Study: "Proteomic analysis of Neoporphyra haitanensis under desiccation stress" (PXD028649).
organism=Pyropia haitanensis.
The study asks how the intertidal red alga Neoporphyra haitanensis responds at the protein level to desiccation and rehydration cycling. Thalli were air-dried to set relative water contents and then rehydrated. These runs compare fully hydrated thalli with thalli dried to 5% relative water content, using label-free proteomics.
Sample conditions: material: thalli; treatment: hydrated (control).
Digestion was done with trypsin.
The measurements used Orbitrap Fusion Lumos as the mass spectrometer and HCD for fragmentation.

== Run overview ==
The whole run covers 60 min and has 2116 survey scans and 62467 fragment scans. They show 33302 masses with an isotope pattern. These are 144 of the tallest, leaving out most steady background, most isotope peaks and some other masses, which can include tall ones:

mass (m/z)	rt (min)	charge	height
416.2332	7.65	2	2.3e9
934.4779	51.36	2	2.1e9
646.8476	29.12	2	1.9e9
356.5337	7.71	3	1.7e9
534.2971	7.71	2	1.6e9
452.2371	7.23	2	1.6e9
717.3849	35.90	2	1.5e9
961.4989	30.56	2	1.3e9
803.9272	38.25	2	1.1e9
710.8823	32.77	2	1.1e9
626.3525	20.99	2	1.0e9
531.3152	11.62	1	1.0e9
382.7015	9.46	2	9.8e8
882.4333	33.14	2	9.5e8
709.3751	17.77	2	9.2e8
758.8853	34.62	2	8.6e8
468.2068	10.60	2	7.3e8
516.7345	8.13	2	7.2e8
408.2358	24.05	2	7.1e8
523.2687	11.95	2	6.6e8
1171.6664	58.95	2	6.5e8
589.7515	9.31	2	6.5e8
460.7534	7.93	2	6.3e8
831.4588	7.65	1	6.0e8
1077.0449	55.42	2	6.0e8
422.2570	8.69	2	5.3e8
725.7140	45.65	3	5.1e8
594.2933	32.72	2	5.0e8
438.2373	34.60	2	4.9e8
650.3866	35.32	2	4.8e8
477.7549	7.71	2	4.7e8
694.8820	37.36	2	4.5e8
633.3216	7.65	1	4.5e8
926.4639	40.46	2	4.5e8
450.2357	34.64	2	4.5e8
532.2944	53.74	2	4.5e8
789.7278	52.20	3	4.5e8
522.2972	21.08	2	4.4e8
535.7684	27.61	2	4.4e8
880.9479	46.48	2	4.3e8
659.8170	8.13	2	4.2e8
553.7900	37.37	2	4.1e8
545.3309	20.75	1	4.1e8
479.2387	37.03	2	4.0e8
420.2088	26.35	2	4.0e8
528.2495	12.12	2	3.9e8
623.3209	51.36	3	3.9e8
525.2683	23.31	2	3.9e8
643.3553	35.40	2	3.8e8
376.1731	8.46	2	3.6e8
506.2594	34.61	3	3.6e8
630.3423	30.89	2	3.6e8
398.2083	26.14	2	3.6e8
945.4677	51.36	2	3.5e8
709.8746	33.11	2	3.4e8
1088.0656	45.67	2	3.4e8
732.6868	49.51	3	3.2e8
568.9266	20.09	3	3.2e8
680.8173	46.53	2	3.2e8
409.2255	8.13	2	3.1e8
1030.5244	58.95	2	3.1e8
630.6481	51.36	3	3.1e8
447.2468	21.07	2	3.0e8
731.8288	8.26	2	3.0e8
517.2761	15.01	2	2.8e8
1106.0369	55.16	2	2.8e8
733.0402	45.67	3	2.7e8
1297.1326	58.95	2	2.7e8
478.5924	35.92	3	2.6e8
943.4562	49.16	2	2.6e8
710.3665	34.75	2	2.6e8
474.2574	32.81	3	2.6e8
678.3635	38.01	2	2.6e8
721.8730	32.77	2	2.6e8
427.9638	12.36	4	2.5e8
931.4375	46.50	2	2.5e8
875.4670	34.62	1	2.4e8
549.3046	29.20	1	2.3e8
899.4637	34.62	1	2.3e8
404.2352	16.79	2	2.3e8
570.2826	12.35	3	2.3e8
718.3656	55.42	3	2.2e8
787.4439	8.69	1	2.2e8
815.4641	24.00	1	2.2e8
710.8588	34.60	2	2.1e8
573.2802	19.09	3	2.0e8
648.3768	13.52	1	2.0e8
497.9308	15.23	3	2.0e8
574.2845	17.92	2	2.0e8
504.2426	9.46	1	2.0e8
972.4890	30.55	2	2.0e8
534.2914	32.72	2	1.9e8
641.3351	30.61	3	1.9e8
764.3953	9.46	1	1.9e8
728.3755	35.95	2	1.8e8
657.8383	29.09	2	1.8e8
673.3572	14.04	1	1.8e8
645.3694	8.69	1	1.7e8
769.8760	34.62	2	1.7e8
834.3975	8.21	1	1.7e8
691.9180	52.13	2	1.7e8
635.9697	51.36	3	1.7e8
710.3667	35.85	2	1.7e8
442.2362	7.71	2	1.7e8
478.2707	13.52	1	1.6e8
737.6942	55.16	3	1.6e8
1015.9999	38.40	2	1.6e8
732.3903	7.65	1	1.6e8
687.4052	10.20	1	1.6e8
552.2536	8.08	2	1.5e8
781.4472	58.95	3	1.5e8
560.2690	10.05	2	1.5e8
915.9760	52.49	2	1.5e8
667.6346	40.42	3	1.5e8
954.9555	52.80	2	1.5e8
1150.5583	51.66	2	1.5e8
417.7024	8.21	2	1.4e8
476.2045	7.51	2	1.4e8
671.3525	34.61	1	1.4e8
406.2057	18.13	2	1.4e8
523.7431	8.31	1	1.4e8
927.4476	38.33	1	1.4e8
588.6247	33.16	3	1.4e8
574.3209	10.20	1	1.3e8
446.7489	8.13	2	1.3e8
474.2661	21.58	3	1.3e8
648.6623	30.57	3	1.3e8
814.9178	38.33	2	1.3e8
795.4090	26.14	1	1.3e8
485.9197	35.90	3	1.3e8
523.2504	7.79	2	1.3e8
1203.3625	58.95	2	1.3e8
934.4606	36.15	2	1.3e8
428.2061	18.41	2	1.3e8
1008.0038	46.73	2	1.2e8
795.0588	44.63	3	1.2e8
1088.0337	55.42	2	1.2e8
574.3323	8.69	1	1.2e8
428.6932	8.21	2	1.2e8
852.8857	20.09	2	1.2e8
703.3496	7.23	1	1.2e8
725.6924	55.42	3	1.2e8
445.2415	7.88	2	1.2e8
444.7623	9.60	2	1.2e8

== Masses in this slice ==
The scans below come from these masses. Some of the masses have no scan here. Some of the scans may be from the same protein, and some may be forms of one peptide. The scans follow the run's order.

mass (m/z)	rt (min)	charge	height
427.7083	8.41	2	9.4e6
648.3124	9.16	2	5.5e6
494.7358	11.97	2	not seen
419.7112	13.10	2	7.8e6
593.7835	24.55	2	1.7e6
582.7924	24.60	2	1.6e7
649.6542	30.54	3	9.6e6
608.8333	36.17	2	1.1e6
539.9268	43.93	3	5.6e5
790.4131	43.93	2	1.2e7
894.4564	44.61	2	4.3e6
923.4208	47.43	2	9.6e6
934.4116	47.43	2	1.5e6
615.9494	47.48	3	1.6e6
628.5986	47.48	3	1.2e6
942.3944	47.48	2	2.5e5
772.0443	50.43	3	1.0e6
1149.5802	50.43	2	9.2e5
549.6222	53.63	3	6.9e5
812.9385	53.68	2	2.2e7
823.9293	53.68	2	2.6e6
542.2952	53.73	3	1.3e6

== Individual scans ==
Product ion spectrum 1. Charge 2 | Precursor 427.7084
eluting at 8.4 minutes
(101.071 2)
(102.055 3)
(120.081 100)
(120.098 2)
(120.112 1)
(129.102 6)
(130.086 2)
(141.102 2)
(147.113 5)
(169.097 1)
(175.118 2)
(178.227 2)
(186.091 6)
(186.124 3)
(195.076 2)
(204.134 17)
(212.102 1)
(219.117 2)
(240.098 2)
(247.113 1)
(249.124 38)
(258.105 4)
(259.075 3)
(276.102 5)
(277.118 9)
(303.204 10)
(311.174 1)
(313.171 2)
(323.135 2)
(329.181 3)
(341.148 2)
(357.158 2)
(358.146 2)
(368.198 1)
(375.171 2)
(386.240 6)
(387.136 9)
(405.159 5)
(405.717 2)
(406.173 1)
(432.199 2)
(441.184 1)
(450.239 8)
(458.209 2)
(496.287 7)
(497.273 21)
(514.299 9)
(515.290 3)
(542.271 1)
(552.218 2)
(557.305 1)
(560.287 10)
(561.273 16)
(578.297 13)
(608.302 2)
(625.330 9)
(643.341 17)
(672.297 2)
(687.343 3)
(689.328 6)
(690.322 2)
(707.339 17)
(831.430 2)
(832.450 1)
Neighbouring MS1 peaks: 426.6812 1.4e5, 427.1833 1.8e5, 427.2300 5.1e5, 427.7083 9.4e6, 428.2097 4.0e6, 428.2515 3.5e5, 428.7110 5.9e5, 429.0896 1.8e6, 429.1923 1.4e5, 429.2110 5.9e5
Ions assigned: y1 +K (147.113), y2 +G (204.134), y3 +V (303.204), y4 +M(+15.99) (450.239), y5 +Q (578.297), y6 +E (707.339), b2 +FE (277.118), b4 +QM(+15.99) (552.218), y1-H2O (129.102), y1-NH3 (130.086), y2-H2O (186.124), y4-CH4SO (386.240), y5-CH4SO (514.299), y5-NH3 (561.273), y6-CH4SO (643.341), y6-H2O (689.328), a2 (249.124), internal-M(+15.99)V-CO (219.117), internal-M(+15.99)V (247.113), internal-QM(+15.99) (276.102), internal-QM(+15.99)V (375.171), immonium Q (101.071), immonium E (102.055), immonium F (120.081)
Sequences that fit:
1) FEQM(+15.99)VGK (99%)
Protein: Uncharacterized protein (I4F81_012594, A0ACC3CJY5, Pyropia yezoensis)

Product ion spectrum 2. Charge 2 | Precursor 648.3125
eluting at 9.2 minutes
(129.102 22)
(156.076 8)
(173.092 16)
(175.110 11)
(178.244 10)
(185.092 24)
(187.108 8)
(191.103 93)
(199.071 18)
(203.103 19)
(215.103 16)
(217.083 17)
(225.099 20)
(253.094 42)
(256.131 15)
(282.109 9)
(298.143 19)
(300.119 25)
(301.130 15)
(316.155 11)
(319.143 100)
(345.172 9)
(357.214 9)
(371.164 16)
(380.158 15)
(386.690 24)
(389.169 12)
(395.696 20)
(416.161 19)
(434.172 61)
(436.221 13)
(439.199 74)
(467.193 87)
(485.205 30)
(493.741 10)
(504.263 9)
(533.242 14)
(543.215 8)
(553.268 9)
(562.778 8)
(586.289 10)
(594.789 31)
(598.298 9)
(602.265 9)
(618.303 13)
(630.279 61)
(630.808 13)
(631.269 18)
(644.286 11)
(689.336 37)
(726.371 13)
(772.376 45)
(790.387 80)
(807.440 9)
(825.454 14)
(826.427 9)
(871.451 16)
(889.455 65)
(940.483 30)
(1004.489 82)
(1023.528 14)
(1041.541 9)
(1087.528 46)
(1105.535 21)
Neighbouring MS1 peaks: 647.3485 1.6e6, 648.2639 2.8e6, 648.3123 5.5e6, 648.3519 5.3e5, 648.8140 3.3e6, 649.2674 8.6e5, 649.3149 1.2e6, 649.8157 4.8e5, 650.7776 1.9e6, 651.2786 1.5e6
Ions assigned: y2 +TA (191.103), b3 +KVE (357.214), b5 +M(+15.99)N (618.303), b6 +A (689.336), b6++ (345.172), b7 +T (790.387), b7++ (395.696), b8 +V (889.455), b9 +D (1004.489), b10 +T (1105.535), b10++ (553.268), y2-H2O (173.092), y4-H2O (389.169), b7-H2O (772.376), b7-H2O++ (386.690), b8-CH4SO (825.454), b8-H2O (871.451), b8-H2O++ (436.221), b9-CH4SO (940.483), b9-H2O++ (493.741), b10-H2O (1087.528), b11-H2O++ (594.789), internal-TVD-H2O (298.143), internal-TVD (316.155), internal-M(+15.99)NAT (434.172)
Sequences that fit:
1) KVEM(+15.99)NATVDTTA (99%)
Protein: Uncharacterized protein (I4F81_012594, A0ACC3CJY5, Pyropia yezoensis)

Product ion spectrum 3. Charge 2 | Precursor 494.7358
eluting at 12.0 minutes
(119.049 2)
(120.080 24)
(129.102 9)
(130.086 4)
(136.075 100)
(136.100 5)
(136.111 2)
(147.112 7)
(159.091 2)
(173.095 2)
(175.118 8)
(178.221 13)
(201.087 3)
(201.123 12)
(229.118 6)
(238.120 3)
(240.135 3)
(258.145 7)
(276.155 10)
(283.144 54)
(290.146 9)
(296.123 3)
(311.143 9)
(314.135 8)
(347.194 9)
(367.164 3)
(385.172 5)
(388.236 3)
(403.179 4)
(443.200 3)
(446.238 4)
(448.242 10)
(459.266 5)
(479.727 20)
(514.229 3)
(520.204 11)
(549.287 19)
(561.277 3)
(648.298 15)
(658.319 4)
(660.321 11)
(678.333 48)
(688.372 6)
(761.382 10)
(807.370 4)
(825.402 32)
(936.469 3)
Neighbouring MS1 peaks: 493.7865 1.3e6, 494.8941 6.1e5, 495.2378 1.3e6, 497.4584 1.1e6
Ions assigned: y1 +K (147.112), y2 +E (276.155), y3 +A (347.194), y4 +T (448.242), y5 +T (549.287), y6 +E (678.333), y7 +F (825.402), b2 +YF (311.143), y1-H2O (129.102), y1-NH3 (130.086), y2-H2O (258.145), y6-H2O (660.321), a2 (283.144), internal-AE (201.087), immonium F (120.080), immonium Y (136.075)
Sequences that fit:
1) YFETTAEK (99%)
Protein: Uncharacterized protein (I4F81_006577, A0ACC3C238, Pyropia yezoensis)

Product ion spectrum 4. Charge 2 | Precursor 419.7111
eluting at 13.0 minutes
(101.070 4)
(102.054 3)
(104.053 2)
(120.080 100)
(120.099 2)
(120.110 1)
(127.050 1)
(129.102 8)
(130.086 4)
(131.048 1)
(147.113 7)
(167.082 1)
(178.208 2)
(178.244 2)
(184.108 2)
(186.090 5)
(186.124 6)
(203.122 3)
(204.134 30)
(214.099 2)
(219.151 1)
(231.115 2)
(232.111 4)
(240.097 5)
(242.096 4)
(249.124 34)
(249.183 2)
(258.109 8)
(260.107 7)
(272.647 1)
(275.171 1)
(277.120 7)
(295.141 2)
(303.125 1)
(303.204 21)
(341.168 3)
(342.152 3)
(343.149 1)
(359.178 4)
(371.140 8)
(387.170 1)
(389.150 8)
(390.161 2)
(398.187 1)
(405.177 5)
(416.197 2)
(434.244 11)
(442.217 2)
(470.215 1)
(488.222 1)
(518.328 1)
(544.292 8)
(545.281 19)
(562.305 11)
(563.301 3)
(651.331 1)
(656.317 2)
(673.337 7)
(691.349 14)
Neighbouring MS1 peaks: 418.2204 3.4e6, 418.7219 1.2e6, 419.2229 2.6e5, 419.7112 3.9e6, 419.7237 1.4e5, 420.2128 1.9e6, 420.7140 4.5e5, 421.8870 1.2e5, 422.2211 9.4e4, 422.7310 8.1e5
Against scan 1, this peptide measures about 15.99 Da lighter. The peaks in common include that scan's b2, y1, y2 and y3. Moved by the same mass: scan 1's y4 to 434.244, y5 to 562.305, y6 to 691.349.
Ions assigned: y1 +K (147.113), y2 +G (204.134), y3 +V (303.204), y4 +M (434.244), y5 +Q (562.305), y6 +E (691.349), b2 +FE (277.120), b3 +Q (405.177), y1-H2O (129.102), y1-NH3 (130.086), y2-H2O (186.124), y5-NH3 (545.281), y6-H2O (673.337), b3-H2O (387.170), a2 (249.124), internal-MV-CO (203.122), internal-MV (231.115), internal-QM-CO (232.111), internal-EQ-H2O (240.097), internal-EQ (258.109), internal-QM (260.107), internal-QMV (359.178), internal-EQM-H2O (371.140), internal-EQM (389.150), internal-QMVG (416.197), internal-EQMV (488.222), immonium Q (101.070), immonium E (102.054), immonium M (104.053), immonium F (120.080)
Sequences that fit:
1) FEQMVGK (99%)
Protein: Uncharacterized protein (I4F81_012594, A0ACC3CJY5, Pyropia yezoensis)

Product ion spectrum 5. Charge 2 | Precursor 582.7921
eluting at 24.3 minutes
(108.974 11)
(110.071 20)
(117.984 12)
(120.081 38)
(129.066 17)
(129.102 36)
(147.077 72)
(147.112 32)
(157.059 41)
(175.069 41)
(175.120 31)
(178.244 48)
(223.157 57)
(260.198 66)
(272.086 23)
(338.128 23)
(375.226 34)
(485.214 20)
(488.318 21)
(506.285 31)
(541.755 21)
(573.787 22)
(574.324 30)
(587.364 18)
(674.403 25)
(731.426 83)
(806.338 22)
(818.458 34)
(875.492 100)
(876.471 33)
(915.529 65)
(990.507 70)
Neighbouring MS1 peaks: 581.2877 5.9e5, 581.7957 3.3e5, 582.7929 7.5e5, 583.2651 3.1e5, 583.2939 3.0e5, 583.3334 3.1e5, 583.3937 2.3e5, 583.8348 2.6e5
Ions assigned: y1 +K (147.112), y2 +I (260.198), y3 +D (375.226), y6 +SVL (674.403), y7 +G (731.426), y8 +S (818.458), y9 +G (875.492), y10 +D (990.507), b2 +SS (175.069), y1-H2O (129.102), b2-H2O (157.059), b3-H2O (272.086), a2 (147.077), p-H2O++ (573.787)
Sequences that fit:
1) SSDGSGSVLDIK (99%)
Protein: Uncharacterized protein (I4F81_012594, A0ACC3CJY5, Pyropia yezoensis)

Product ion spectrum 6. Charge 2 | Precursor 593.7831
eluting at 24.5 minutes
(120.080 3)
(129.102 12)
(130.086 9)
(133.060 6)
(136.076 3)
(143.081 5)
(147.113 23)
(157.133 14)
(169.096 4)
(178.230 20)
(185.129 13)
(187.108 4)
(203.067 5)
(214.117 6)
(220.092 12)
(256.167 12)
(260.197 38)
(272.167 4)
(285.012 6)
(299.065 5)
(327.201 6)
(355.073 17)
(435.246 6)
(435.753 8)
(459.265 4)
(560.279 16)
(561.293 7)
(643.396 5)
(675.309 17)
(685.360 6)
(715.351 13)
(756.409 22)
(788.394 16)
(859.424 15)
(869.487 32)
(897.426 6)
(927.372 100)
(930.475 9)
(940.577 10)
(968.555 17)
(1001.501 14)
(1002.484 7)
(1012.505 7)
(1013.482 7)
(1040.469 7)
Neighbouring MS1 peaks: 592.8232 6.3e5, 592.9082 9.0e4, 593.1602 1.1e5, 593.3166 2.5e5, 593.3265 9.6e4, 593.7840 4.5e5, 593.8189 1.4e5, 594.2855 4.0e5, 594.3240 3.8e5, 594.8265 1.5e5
Ions assigned: y1 +K (147.113), y2 +I (260.197), y10 (1012.505), b10 (927.372), b11 +I (1040.469), y1-H2O (129.102), y1-NH3 (130.086)
Sequences that fit:
1) SSDGSGSVLDIK + a sodium ion in place of a proton (+21.982 Da) (site open) (30%)
2) something else (70%)
Protein: Uncharacterized protein (I4F81_012594, A0ACC3CJY5, Pyropia yezoensis), if the peptide is right

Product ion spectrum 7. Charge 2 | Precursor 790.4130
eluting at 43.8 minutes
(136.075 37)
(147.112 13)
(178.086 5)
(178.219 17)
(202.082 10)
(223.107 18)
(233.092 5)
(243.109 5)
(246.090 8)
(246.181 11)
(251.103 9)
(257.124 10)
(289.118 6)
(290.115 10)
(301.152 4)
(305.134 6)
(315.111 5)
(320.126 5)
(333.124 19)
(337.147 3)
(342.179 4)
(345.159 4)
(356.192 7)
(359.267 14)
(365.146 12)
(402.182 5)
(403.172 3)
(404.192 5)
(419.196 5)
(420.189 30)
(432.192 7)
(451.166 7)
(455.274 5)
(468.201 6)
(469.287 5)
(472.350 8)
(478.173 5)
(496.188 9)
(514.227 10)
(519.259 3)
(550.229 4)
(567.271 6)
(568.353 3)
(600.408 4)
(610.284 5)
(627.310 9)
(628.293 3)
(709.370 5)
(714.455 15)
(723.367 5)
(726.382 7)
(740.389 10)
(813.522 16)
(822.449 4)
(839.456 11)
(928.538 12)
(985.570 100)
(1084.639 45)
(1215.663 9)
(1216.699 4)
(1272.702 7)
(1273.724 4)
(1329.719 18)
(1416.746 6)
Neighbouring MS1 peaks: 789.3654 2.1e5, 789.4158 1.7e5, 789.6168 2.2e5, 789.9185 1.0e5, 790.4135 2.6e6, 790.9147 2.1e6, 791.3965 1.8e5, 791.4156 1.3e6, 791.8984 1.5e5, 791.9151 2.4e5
Ions assigned: y1 +K (147.112), y2 +V (246.181), y3 +L (359.267), y4 +I (472.350), y5 +Q (600.408), y6 +N (714.455), y7 +V (813.522), y8 +D (928.538), y9 +G (985.570), y10 +V (1084.639), y11 +M (1215.663), y12 +G (1272.702), y13 +G (1329.719), y14 +S (1416.746), b2 +YS (251.103), b4 +GG (365.146), b5 +M (496.188), b2-H2O (233.092), b3-H2O (290.115), b5-H2O (478.173), a2 (223.107), internal-SGG (202.082), internal-NQ (243.109), internal-GGM (246.090), internal-SGGM (333.124), internal-VNQ (342.179), internal-GGMV (345.159), internal-NQI (356.192), immonium Y (136.075)
Sequences that fit:
1) YSGGMVGDVNQILVK (99%)
Protein: Uncharacterized protein (I4F81_012594, A0ACC3CJY5, Pyropia yezoensis)

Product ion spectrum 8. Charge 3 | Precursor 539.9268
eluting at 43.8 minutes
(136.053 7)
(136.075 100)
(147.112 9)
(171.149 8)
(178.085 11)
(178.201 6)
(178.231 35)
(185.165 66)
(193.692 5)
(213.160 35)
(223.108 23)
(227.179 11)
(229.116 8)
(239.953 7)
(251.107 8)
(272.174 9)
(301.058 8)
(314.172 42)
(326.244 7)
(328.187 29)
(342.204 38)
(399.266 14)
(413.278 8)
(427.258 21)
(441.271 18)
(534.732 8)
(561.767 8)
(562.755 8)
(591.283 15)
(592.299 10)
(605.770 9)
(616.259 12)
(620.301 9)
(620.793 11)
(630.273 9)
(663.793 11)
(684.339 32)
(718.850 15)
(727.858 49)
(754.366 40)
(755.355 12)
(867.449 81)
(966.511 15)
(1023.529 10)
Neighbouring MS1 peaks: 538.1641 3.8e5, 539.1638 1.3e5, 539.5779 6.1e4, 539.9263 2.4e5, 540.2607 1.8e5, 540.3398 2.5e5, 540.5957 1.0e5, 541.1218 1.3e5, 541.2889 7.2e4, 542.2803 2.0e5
Ions assigned: none
Sequences that fit: none found

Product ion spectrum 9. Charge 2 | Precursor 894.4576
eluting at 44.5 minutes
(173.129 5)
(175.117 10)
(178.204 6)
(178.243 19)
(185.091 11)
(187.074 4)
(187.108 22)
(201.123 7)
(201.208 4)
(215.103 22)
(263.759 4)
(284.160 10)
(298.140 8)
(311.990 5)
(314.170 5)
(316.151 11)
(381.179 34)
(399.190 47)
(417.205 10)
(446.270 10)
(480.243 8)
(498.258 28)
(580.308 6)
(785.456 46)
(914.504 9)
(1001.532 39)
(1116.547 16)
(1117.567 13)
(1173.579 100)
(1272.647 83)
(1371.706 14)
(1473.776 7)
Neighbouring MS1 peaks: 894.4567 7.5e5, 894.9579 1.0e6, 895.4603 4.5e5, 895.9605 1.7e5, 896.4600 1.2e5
Ions assigned: y1 +R (175.117), y4 +SAL (446.270), y7 +PIE (785.456), y8 +E (914.504), y9 +S (1001.532), y10 +D (1116.547), y11 +G (1173.579), y12 +V (1272.647), y13 +V (1371.706), b2 +DV (215.103), b3 +T (316.151), b4 +T (417.205), b3-H2O (298.140), b4-H2O (399.190), b5-H2O (498.258), a2 (187.108), internal-VT-CO (173.129), internal-VT (201.123)
Sequences that fit:
1) DVTTVVGDSEPIESALR (99%)
Protein: Uncharacterized protein (I4F81_006577, A0ACC3C238, Pyropia yezoensis)

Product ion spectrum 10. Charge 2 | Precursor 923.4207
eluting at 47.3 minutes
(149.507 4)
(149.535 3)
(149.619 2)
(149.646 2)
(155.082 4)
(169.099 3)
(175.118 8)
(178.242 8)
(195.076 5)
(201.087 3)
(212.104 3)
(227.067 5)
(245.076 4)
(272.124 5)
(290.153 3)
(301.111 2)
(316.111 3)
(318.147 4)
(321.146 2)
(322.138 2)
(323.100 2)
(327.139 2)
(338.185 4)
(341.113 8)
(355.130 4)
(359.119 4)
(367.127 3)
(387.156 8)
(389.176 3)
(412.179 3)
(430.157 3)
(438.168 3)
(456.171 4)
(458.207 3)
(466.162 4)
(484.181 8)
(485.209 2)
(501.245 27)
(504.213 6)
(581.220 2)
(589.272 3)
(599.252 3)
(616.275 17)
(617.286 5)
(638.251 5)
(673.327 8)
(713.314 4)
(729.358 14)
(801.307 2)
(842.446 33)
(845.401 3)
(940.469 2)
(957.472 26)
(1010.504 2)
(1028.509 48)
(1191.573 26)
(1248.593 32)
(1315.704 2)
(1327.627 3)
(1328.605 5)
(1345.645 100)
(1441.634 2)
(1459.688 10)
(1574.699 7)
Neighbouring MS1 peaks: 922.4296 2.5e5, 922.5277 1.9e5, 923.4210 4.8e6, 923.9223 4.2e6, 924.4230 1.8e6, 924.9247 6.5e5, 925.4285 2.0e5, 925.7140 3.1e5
Ions assigned: y1 +R (175.118), y2 +Y (338.185), y3 +Y (501.245), y4 +D (616.275), y5 +I (729.358), y6 +L (842.446), y7 +D (957.472), y8 +A (1028.509), y9 +Y (1191.573), y10 +G (1248.593), y11 +P (1345.645), y11++ (673.327), y12 +N (1459.688), b3 +AAE (272.124), b4 +D (387.156), y4-NH3 (599.252), y8-H2O (1010.504), y11-H2O (1327.627), b6-NH3 (581.220), b8-NH3 (801.307), internal-PG (155.082), internal-AE (201.087), internal-NP (212.104), internal-ED-H2O (227.067), internal-ED (245.076), internal-PGY (318.147), internal-EDN (359.119), internal-AEDN (430.157), internal-EDNP (456.171), internal-PGYAD (504.213)
Sequences that fit:
1) AAEDNPGYADLIDYYR (99%)
Protein: Uncharacterized protein (I4F81_012594, A0ACC3CJY5, Pyropia yezoensis)

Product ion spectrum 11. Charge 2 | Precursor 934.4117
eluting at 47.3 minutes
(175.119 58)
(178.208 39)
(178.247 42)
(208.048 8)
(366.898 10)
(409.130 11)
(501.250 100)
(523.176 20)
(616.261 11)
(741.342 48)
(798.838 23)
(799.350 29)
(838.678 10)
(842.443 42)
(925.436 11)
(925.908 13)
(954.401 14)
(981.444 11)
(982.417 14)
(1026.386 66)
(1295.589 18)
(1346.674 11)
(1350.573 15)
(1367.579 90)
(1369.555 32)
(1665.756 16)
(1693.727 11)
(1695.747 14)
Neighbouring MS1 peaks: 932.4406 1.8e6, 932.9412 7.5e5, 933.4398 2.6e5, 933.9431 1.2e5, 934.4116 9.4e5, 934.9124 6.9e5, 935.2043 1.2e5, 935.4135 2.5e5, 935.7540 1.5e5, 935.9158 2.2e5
Ions assigned: y1 +R (175.119), y3 +YY (501.250), y4 +D (616.261), y6 +LI (842.443), b4 (409.130), b5 +N (523.176), b10 (1026.386), b13 +LID (1367.579), b15 +YY (1693.727), p-NH3++ (925.908)
Sequences that fit:
1) AAEDNPGYADLIDYYR, carrying a sodium ion in place of a proton (+21.982 Da) at an undetermined site (40%)
2) something else (60%)
Protein: Uncharacterized protein (I4F81_012594, A0ACC3CJY5, Pyropia yezoensis), if the peptide is right

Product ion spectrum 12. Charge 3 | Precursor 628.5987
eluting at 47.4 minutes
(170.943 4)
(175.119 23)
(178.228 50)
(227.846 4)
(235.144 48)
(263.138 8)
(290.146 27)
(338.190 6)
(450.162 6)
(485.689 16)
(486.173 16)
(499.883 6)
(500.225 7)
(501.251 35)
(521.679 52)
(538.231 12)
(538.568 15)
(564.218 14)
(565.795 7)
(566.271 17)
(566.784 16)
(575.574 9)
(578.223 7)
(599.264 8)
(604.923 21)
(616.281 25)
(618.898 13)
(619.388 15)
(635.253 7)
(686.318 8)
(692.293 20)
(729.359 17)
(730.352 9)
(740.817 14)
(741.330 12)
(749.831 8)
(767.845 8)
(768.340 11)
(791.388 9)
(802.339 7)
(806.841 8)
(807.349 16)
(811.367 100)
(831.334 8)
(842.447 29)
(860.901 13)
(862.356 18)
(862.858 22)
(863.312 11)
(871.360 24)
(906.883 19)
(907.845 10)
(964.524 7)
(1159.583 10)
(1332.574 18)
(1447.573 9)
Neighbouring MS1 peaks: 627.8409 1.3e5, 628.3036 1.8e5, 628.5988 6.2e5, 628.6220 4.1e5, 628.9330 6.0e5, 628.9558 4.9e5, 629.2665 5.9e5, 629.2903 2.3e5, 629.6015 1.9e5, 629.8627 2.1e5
Relative to scan 10, this peptide measures about 37.95 Da heavier. Recurring here: that scan's y1, y2, y3, y4, y5 and y6. Moved by the same mass, divided by the ion's charge: scan 10's y11++ to 692.293.
Ions assigned: y1 +R (175.119), y2 +Y (338.190), y3 +Y (501.251), y4 +D (616.281), y5 +I (729.359), y6 +L (842.447), y11++ (692.293), y13++ +DN (806.841), y13+++ (538.231), y14++ +E (871.360), y15++ +A (906.883), y15+++ (604.923), y10-NH3++ (635.253), y12-NH3++ (740.817), y14-H2O++ (862.356), y14-NH3++ (862.858), y13+++ isotope (538.568), y13++ isotope (807.349)
Sequences that fit:
1) AAEDNPGYADLIDYYR, carrying a calcium ion in place of two protons (+37.947 Da) at an undetermined site (90%)
Protein: Uncharacterized protein (I4F81_012594, A0ACC3CJY5, Pyropia yezoensis)

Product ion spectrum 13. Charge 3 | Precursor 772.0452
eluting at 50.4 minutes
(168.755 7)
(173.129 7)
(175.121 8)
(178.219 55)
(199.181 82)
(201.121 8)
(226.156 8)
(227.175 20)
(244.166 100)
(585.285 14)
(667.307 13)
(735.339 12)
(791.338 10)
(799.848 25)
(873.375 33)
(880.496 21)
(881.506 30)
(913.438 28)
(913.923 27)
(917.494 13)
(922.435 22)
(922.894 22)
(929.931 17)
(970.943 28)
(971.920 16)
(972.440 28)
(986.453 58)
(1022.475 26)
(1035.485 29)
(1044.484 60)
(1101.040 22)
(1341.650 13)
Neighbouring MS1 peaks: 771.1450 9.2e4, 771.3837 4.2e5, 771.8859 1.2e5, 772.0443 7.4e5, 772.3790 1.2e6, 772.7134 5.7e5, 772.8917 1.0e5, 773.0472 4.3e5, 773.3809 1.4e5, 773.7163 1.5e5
Ions assigned: y2 +PK (244.166), y15++ (735.339), y18++ +NLE (913.438), y19++ +D (970.943), y20++ +F (1044.484), y21++ +I (1101.040), b2 +II (227.175), y2-H2O (226.156), y16-NH3++ (791.338), y20-H2O++ (1035.485), a2 (199.181)
Sequences that fit:
1) IIFDNLEASGVVATASSEEVPK + a calcium ion in place of two protons (+37.947 Da) (site open) (40%)
2) something else (60%)
Protein: Uncharacterized protein (I4F81_012594, A0ACC3CJY5, Pyropia yezoensis), if the peptide is right

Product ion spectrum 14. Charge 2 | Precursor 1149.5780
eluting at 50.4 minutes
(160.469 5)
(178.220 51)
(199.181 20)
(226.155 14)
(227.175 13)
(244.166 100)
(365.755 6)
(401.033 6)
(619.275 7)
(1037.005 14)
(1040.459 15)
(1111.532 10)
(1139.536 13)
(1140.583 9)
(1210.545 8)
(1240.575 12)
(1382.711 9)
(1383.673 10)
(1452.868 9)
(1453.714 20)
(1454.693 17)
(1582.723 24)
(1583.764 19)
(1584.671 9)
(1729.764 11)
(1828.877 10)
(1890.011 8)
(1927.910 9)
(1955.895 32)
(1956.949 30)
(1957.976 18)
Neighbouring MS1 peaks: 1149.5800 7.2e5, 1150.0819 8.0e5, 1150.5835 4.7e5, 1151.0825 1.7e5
Ions assigned: y2 +PK (244.166), y11 (1139.536), y15 (1453.714), b2 +II (227.175), b19 (1955.895), y2-H2O (226.155), a2 (199.181), a19 (1927.910), p-H2O++ (1140.583)
Sequences that fit:
1) IIFDNLEASGVVATASSEEVPK plus a sodium ion in place of a proton (+21.982 Da), site not determined (40%)
2) something else (60%)
Protein: Uncharacterized protein (I4F81_012594, A0ACC3CJY5, Pyropia yezoensis), if the peptide is right

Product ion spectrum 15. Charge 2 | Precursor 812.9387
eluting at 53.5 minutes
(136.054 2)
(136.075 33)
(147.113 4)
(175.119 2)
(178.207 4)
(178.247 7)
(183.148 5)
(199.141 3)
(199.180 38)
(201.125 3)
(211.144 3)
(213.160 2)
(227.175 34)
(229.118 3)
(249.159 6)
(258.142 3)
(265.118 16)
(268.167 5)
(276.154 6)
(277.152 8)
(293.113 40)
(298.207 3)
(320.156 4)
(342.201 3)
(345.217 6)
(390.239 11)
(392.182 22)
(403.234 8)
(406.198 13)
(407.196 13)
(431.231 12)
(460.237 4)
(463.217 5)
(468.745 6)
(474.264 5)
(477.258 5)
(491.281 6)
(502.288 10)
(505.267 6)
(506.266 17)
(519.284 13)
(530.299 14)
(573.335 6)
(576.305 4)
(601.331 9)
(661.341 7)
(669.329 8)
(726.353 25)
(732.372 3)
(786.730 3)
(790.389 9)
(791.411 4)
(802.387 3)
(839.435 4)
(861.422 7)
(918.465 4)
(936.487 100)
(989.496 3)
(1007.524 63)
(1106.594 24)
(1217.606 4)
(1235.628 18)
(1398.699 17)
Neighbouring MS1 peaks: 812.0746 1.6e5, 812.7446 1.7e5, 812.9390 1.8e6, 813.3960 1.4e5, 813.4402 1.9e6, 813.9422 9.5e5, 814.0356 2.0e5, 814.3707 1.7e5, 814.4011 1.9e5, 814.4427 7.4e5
Ions assigned: y1 +K (147.113), y2 +E (276.154), y3 +M (407.196), y4 +V (506.266), y5 +Y (669.329), y6 +G (726.353), y7 +I (839.435), y8 +P (936.487), y8++ (468.745), y9 +A (1007.524), y10 +V (1106.594), y11 +E (1235.628), y12 +Y (1398.699), b2 +LL (227.175), b3 +Y (390.239), b4 +E (519.284), y2-H2O (258.142), y8-NH3++ (460.237), a2 (199.180), internal-PI-CO (183.148), internal-EV-CO (201.125), internal-PI (211.144), internal-EV (229.118), internal-YE-CO (265.118), internal-VAP (268.167), internal-YE (293.113), internal-YEV (392.182), internal-LYE (406.198), internal-PIGY (431.231), internal-YEVA (463.217), internal-LYEV (505.267), internal-PIGYV (530.299), internal-PIGYVM (661.341), immonium Y (136.075)
Sequences that fit:
1) LLYEVAPIGYVMEK (99%)
Protein: Uncharacterized protein (I4F81_012594, A0ACC3CJY5, Pyropia yezoensis)

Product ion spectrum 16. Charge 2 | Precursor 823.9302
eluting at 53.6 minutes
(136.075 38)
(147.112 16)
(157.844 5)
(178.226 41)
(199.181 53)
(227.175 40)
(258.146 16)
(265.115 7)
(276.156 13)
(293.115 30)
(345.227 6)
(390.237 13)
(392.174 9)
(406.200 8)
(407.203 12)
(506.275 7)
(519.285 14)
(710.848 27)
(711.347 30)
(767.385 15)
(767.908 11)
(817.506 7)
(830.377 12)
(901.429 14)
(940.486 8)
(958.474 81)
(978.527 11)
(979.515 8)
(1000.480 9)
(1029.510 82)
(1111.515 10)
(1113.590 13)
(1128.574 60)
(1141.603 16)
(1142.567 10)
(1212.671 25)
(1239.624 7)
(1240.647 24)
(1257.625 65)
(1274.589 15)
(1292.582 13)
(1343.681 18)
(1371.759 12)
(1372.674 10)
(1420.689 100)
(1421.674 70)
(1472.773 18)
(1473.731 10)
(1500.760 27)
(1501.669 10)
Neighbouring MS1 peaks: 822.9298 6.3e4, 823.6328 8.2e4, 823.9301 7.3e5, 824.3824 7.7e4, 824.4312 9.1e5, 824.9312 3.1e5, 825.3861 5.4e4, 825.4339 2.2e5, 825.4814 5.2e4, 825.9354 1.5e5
Ions assigned: none
Sequences that fit: no reliable match

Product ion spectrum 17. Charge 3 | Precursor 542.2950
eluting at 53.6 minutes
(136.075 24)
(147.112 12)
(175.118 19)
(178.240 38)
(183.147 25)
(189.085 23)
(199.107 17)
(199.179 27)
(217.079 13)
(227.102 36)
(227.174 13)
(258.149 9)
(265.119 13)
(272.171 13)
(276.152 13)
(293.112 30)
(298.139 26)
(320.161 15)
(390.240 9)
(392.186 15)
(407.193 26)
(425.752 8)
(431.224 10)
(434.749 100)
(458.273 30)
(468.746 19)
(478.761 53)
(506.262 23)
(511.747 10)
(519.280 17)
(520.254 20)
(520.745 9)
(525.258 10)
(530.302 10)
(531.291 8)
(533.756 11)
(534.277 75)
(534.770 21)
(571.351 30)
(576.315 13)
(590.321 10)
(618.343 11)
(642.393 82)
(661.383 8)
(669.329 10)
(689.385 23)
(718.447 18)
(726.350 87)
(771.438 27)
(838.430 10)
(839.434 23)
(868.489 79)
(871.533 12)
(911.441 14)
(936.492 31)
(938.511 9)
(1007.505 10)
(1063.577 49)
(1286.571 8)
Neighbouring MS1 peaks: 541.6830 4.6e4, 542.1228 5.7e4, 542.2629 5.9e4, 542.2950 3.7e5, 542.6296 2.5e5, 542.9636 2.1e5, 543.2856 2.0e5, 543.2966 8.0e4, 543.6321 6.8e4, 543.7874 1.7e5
Same neutral mass as scan 15, at another charge and at about the same time. The peaks in common include scan 15's y3, y4, y5, y6, y7, y8, y8++ and y9.
Ions assigned: y1 +K (147.112), y2 +E (276.152), y3 +M (407.193), y4 +V (506.262), y5 +Y (669.329), y6 +G (726.350), y7 +I (839.434), y8 +P (936.492), y8++ (468.746), y9 +A (1007.505), b2 +LL (227.174), b3 +Y (390.240), b4 +E (519.280), b5 +V (618.343), b6 +A (689.385), y2-H2O (258.149), a2 (199.179), internal-GYV (320.161), internal-PIGY (431.224), immonium Y (136.075)
Sequences that fit:
1) LLYEVAPIGYVMEK (99%)
Protein: Uncharacterized protein (I4F81_012594, A0ACC3CJY5, Pyropia yezoensis)

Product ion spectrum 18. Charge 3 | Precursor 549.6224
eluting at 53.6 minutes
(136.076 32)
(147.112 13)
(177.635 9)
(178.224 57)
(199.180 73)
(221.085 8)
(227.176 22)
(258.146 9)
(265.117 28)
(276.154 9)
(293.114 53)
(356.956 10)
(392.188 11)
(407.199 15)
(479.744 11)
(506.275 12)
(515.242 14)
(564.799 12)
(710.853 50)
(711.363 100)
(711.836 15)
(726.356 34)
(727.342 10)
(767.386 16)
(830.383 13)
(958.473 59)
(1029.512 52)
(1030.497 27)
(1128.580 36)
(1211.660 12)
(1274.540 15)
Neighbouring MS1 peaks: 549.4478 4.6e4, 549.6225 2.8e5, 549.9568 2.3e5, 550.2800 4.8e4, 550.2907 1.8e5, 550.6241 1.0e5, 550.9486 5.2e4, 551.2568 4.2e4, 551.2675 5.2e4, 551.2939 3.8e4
Ions assigned: none
Sequences that fit: none found

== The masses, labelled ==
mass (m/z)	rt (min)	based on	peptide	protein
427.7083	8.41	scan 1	FEQM(+15.99)VGK	Uncharacterized protein (A0ACC3CJY5)
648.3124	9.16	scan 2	KVEM(+15.99)NATVDTTA	Uncharacterized protein (A0ACC3CJY5)
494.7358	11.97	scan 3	YFETTAEK	Uncharacterized protein (A0ACC3C238)
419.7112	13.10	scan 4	FEQMVGK	Uncharacterized protein (A0ACC3CJY5)
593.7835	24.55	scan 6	SSDGSGSVLDIK with a sodium ion in place of a proton (+21.982 Da) (unlocalised) (only a guess)	Uncharacterized protein (A0ACC3CJY5), if the peptide is right
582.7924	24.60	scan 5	SSDGSGSVLDIK	Uncharacterized protein (A0ACC3CJY5)
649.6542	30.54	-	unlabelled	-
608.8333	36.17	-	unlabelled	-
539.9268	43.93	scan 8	unlabelled	-
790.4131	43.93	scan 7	YSGGMVGDVNQILVK	Uncharacterized protein (A0ACC3CJY5)
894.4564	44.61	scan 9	DVTTVVGDSEPIESALR	Uncharacterized protein (A0ACC3C238)
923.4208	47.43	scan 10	AAEDNPGYADLIDYYR	Uncharacterized protein (A0ACC3CJY5)
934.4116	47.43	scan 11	AAEDNPGYADLIDYYR, carrying a sodium ion in place of a proton (+21.982 Da) at an undetermined site (only a guess)	Uncharacterized protein (A0ACC3CJY5), if the peptide is right
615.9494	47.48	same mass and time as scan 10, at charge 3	AAEDNPGYADLIDYYR	Uncharacterized protein (A0ACC3CJY5)
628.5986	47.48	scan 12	AAEDNPGYADLIDYYR plus a calcium ion in place of two protons (+37.947 Da), site not determined	Uncharacterized protein (A0ACC3CJY5)
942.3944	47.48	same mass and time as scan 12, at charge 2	AAEDNPGYADLIDYYR with a calcium ion in place of two protons (+37.947 Da) (unlocalised)	Uncharacterized protein (A0ACC3CJY5)
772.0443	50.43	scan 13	IIFDNLEASGVVATASSEEVPK, carrying a calcium ion in place of two protons (+37.947 Da) at an undetermined site (only a guess)	Uncharacterized protein (A0ACC3CJY5), if the peptide is right
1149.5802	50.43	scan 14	IIFDNLEASGVVATASSEEVPK, carrying a sodium ion in place of a proton (+21.982 Da) at an undetermined site (only a guess)	Uncharacterized protein (A0ACC3CJY5), if the peptide is right
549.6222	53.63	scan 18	unlabelled	-
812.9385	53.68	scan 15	LLYEVAPIGYVMEK	Uncharacterized protein (A0ACC3CJY5)
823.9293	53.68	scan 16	unlabelled	-
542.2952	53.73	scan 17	LLYEVAPIGYVMEK	Uncharacterized protein (A0ACC3CJY5)

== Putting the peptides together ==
- Scans 1, 2, 4, 5, 7, 10, 12, 15 and 17: 6 peptides of Uncharacterized protein (I4F81_012594, A0ACC3CJY5, Pyropia yezoensis). These scans cover residues 249-264, 272-286, 305-318, 323-334 and 355-373 of its 373 residues. Scans 6, 11, 13 and 14 may belong here too.
- Scans 3 and 9: 2 peptides of Uncharacterized protein (I4F81_006577, A0ACC3C238, Pyropia yezoensis). These scans cover residues 2-18 and 38-45 of its 95 residues.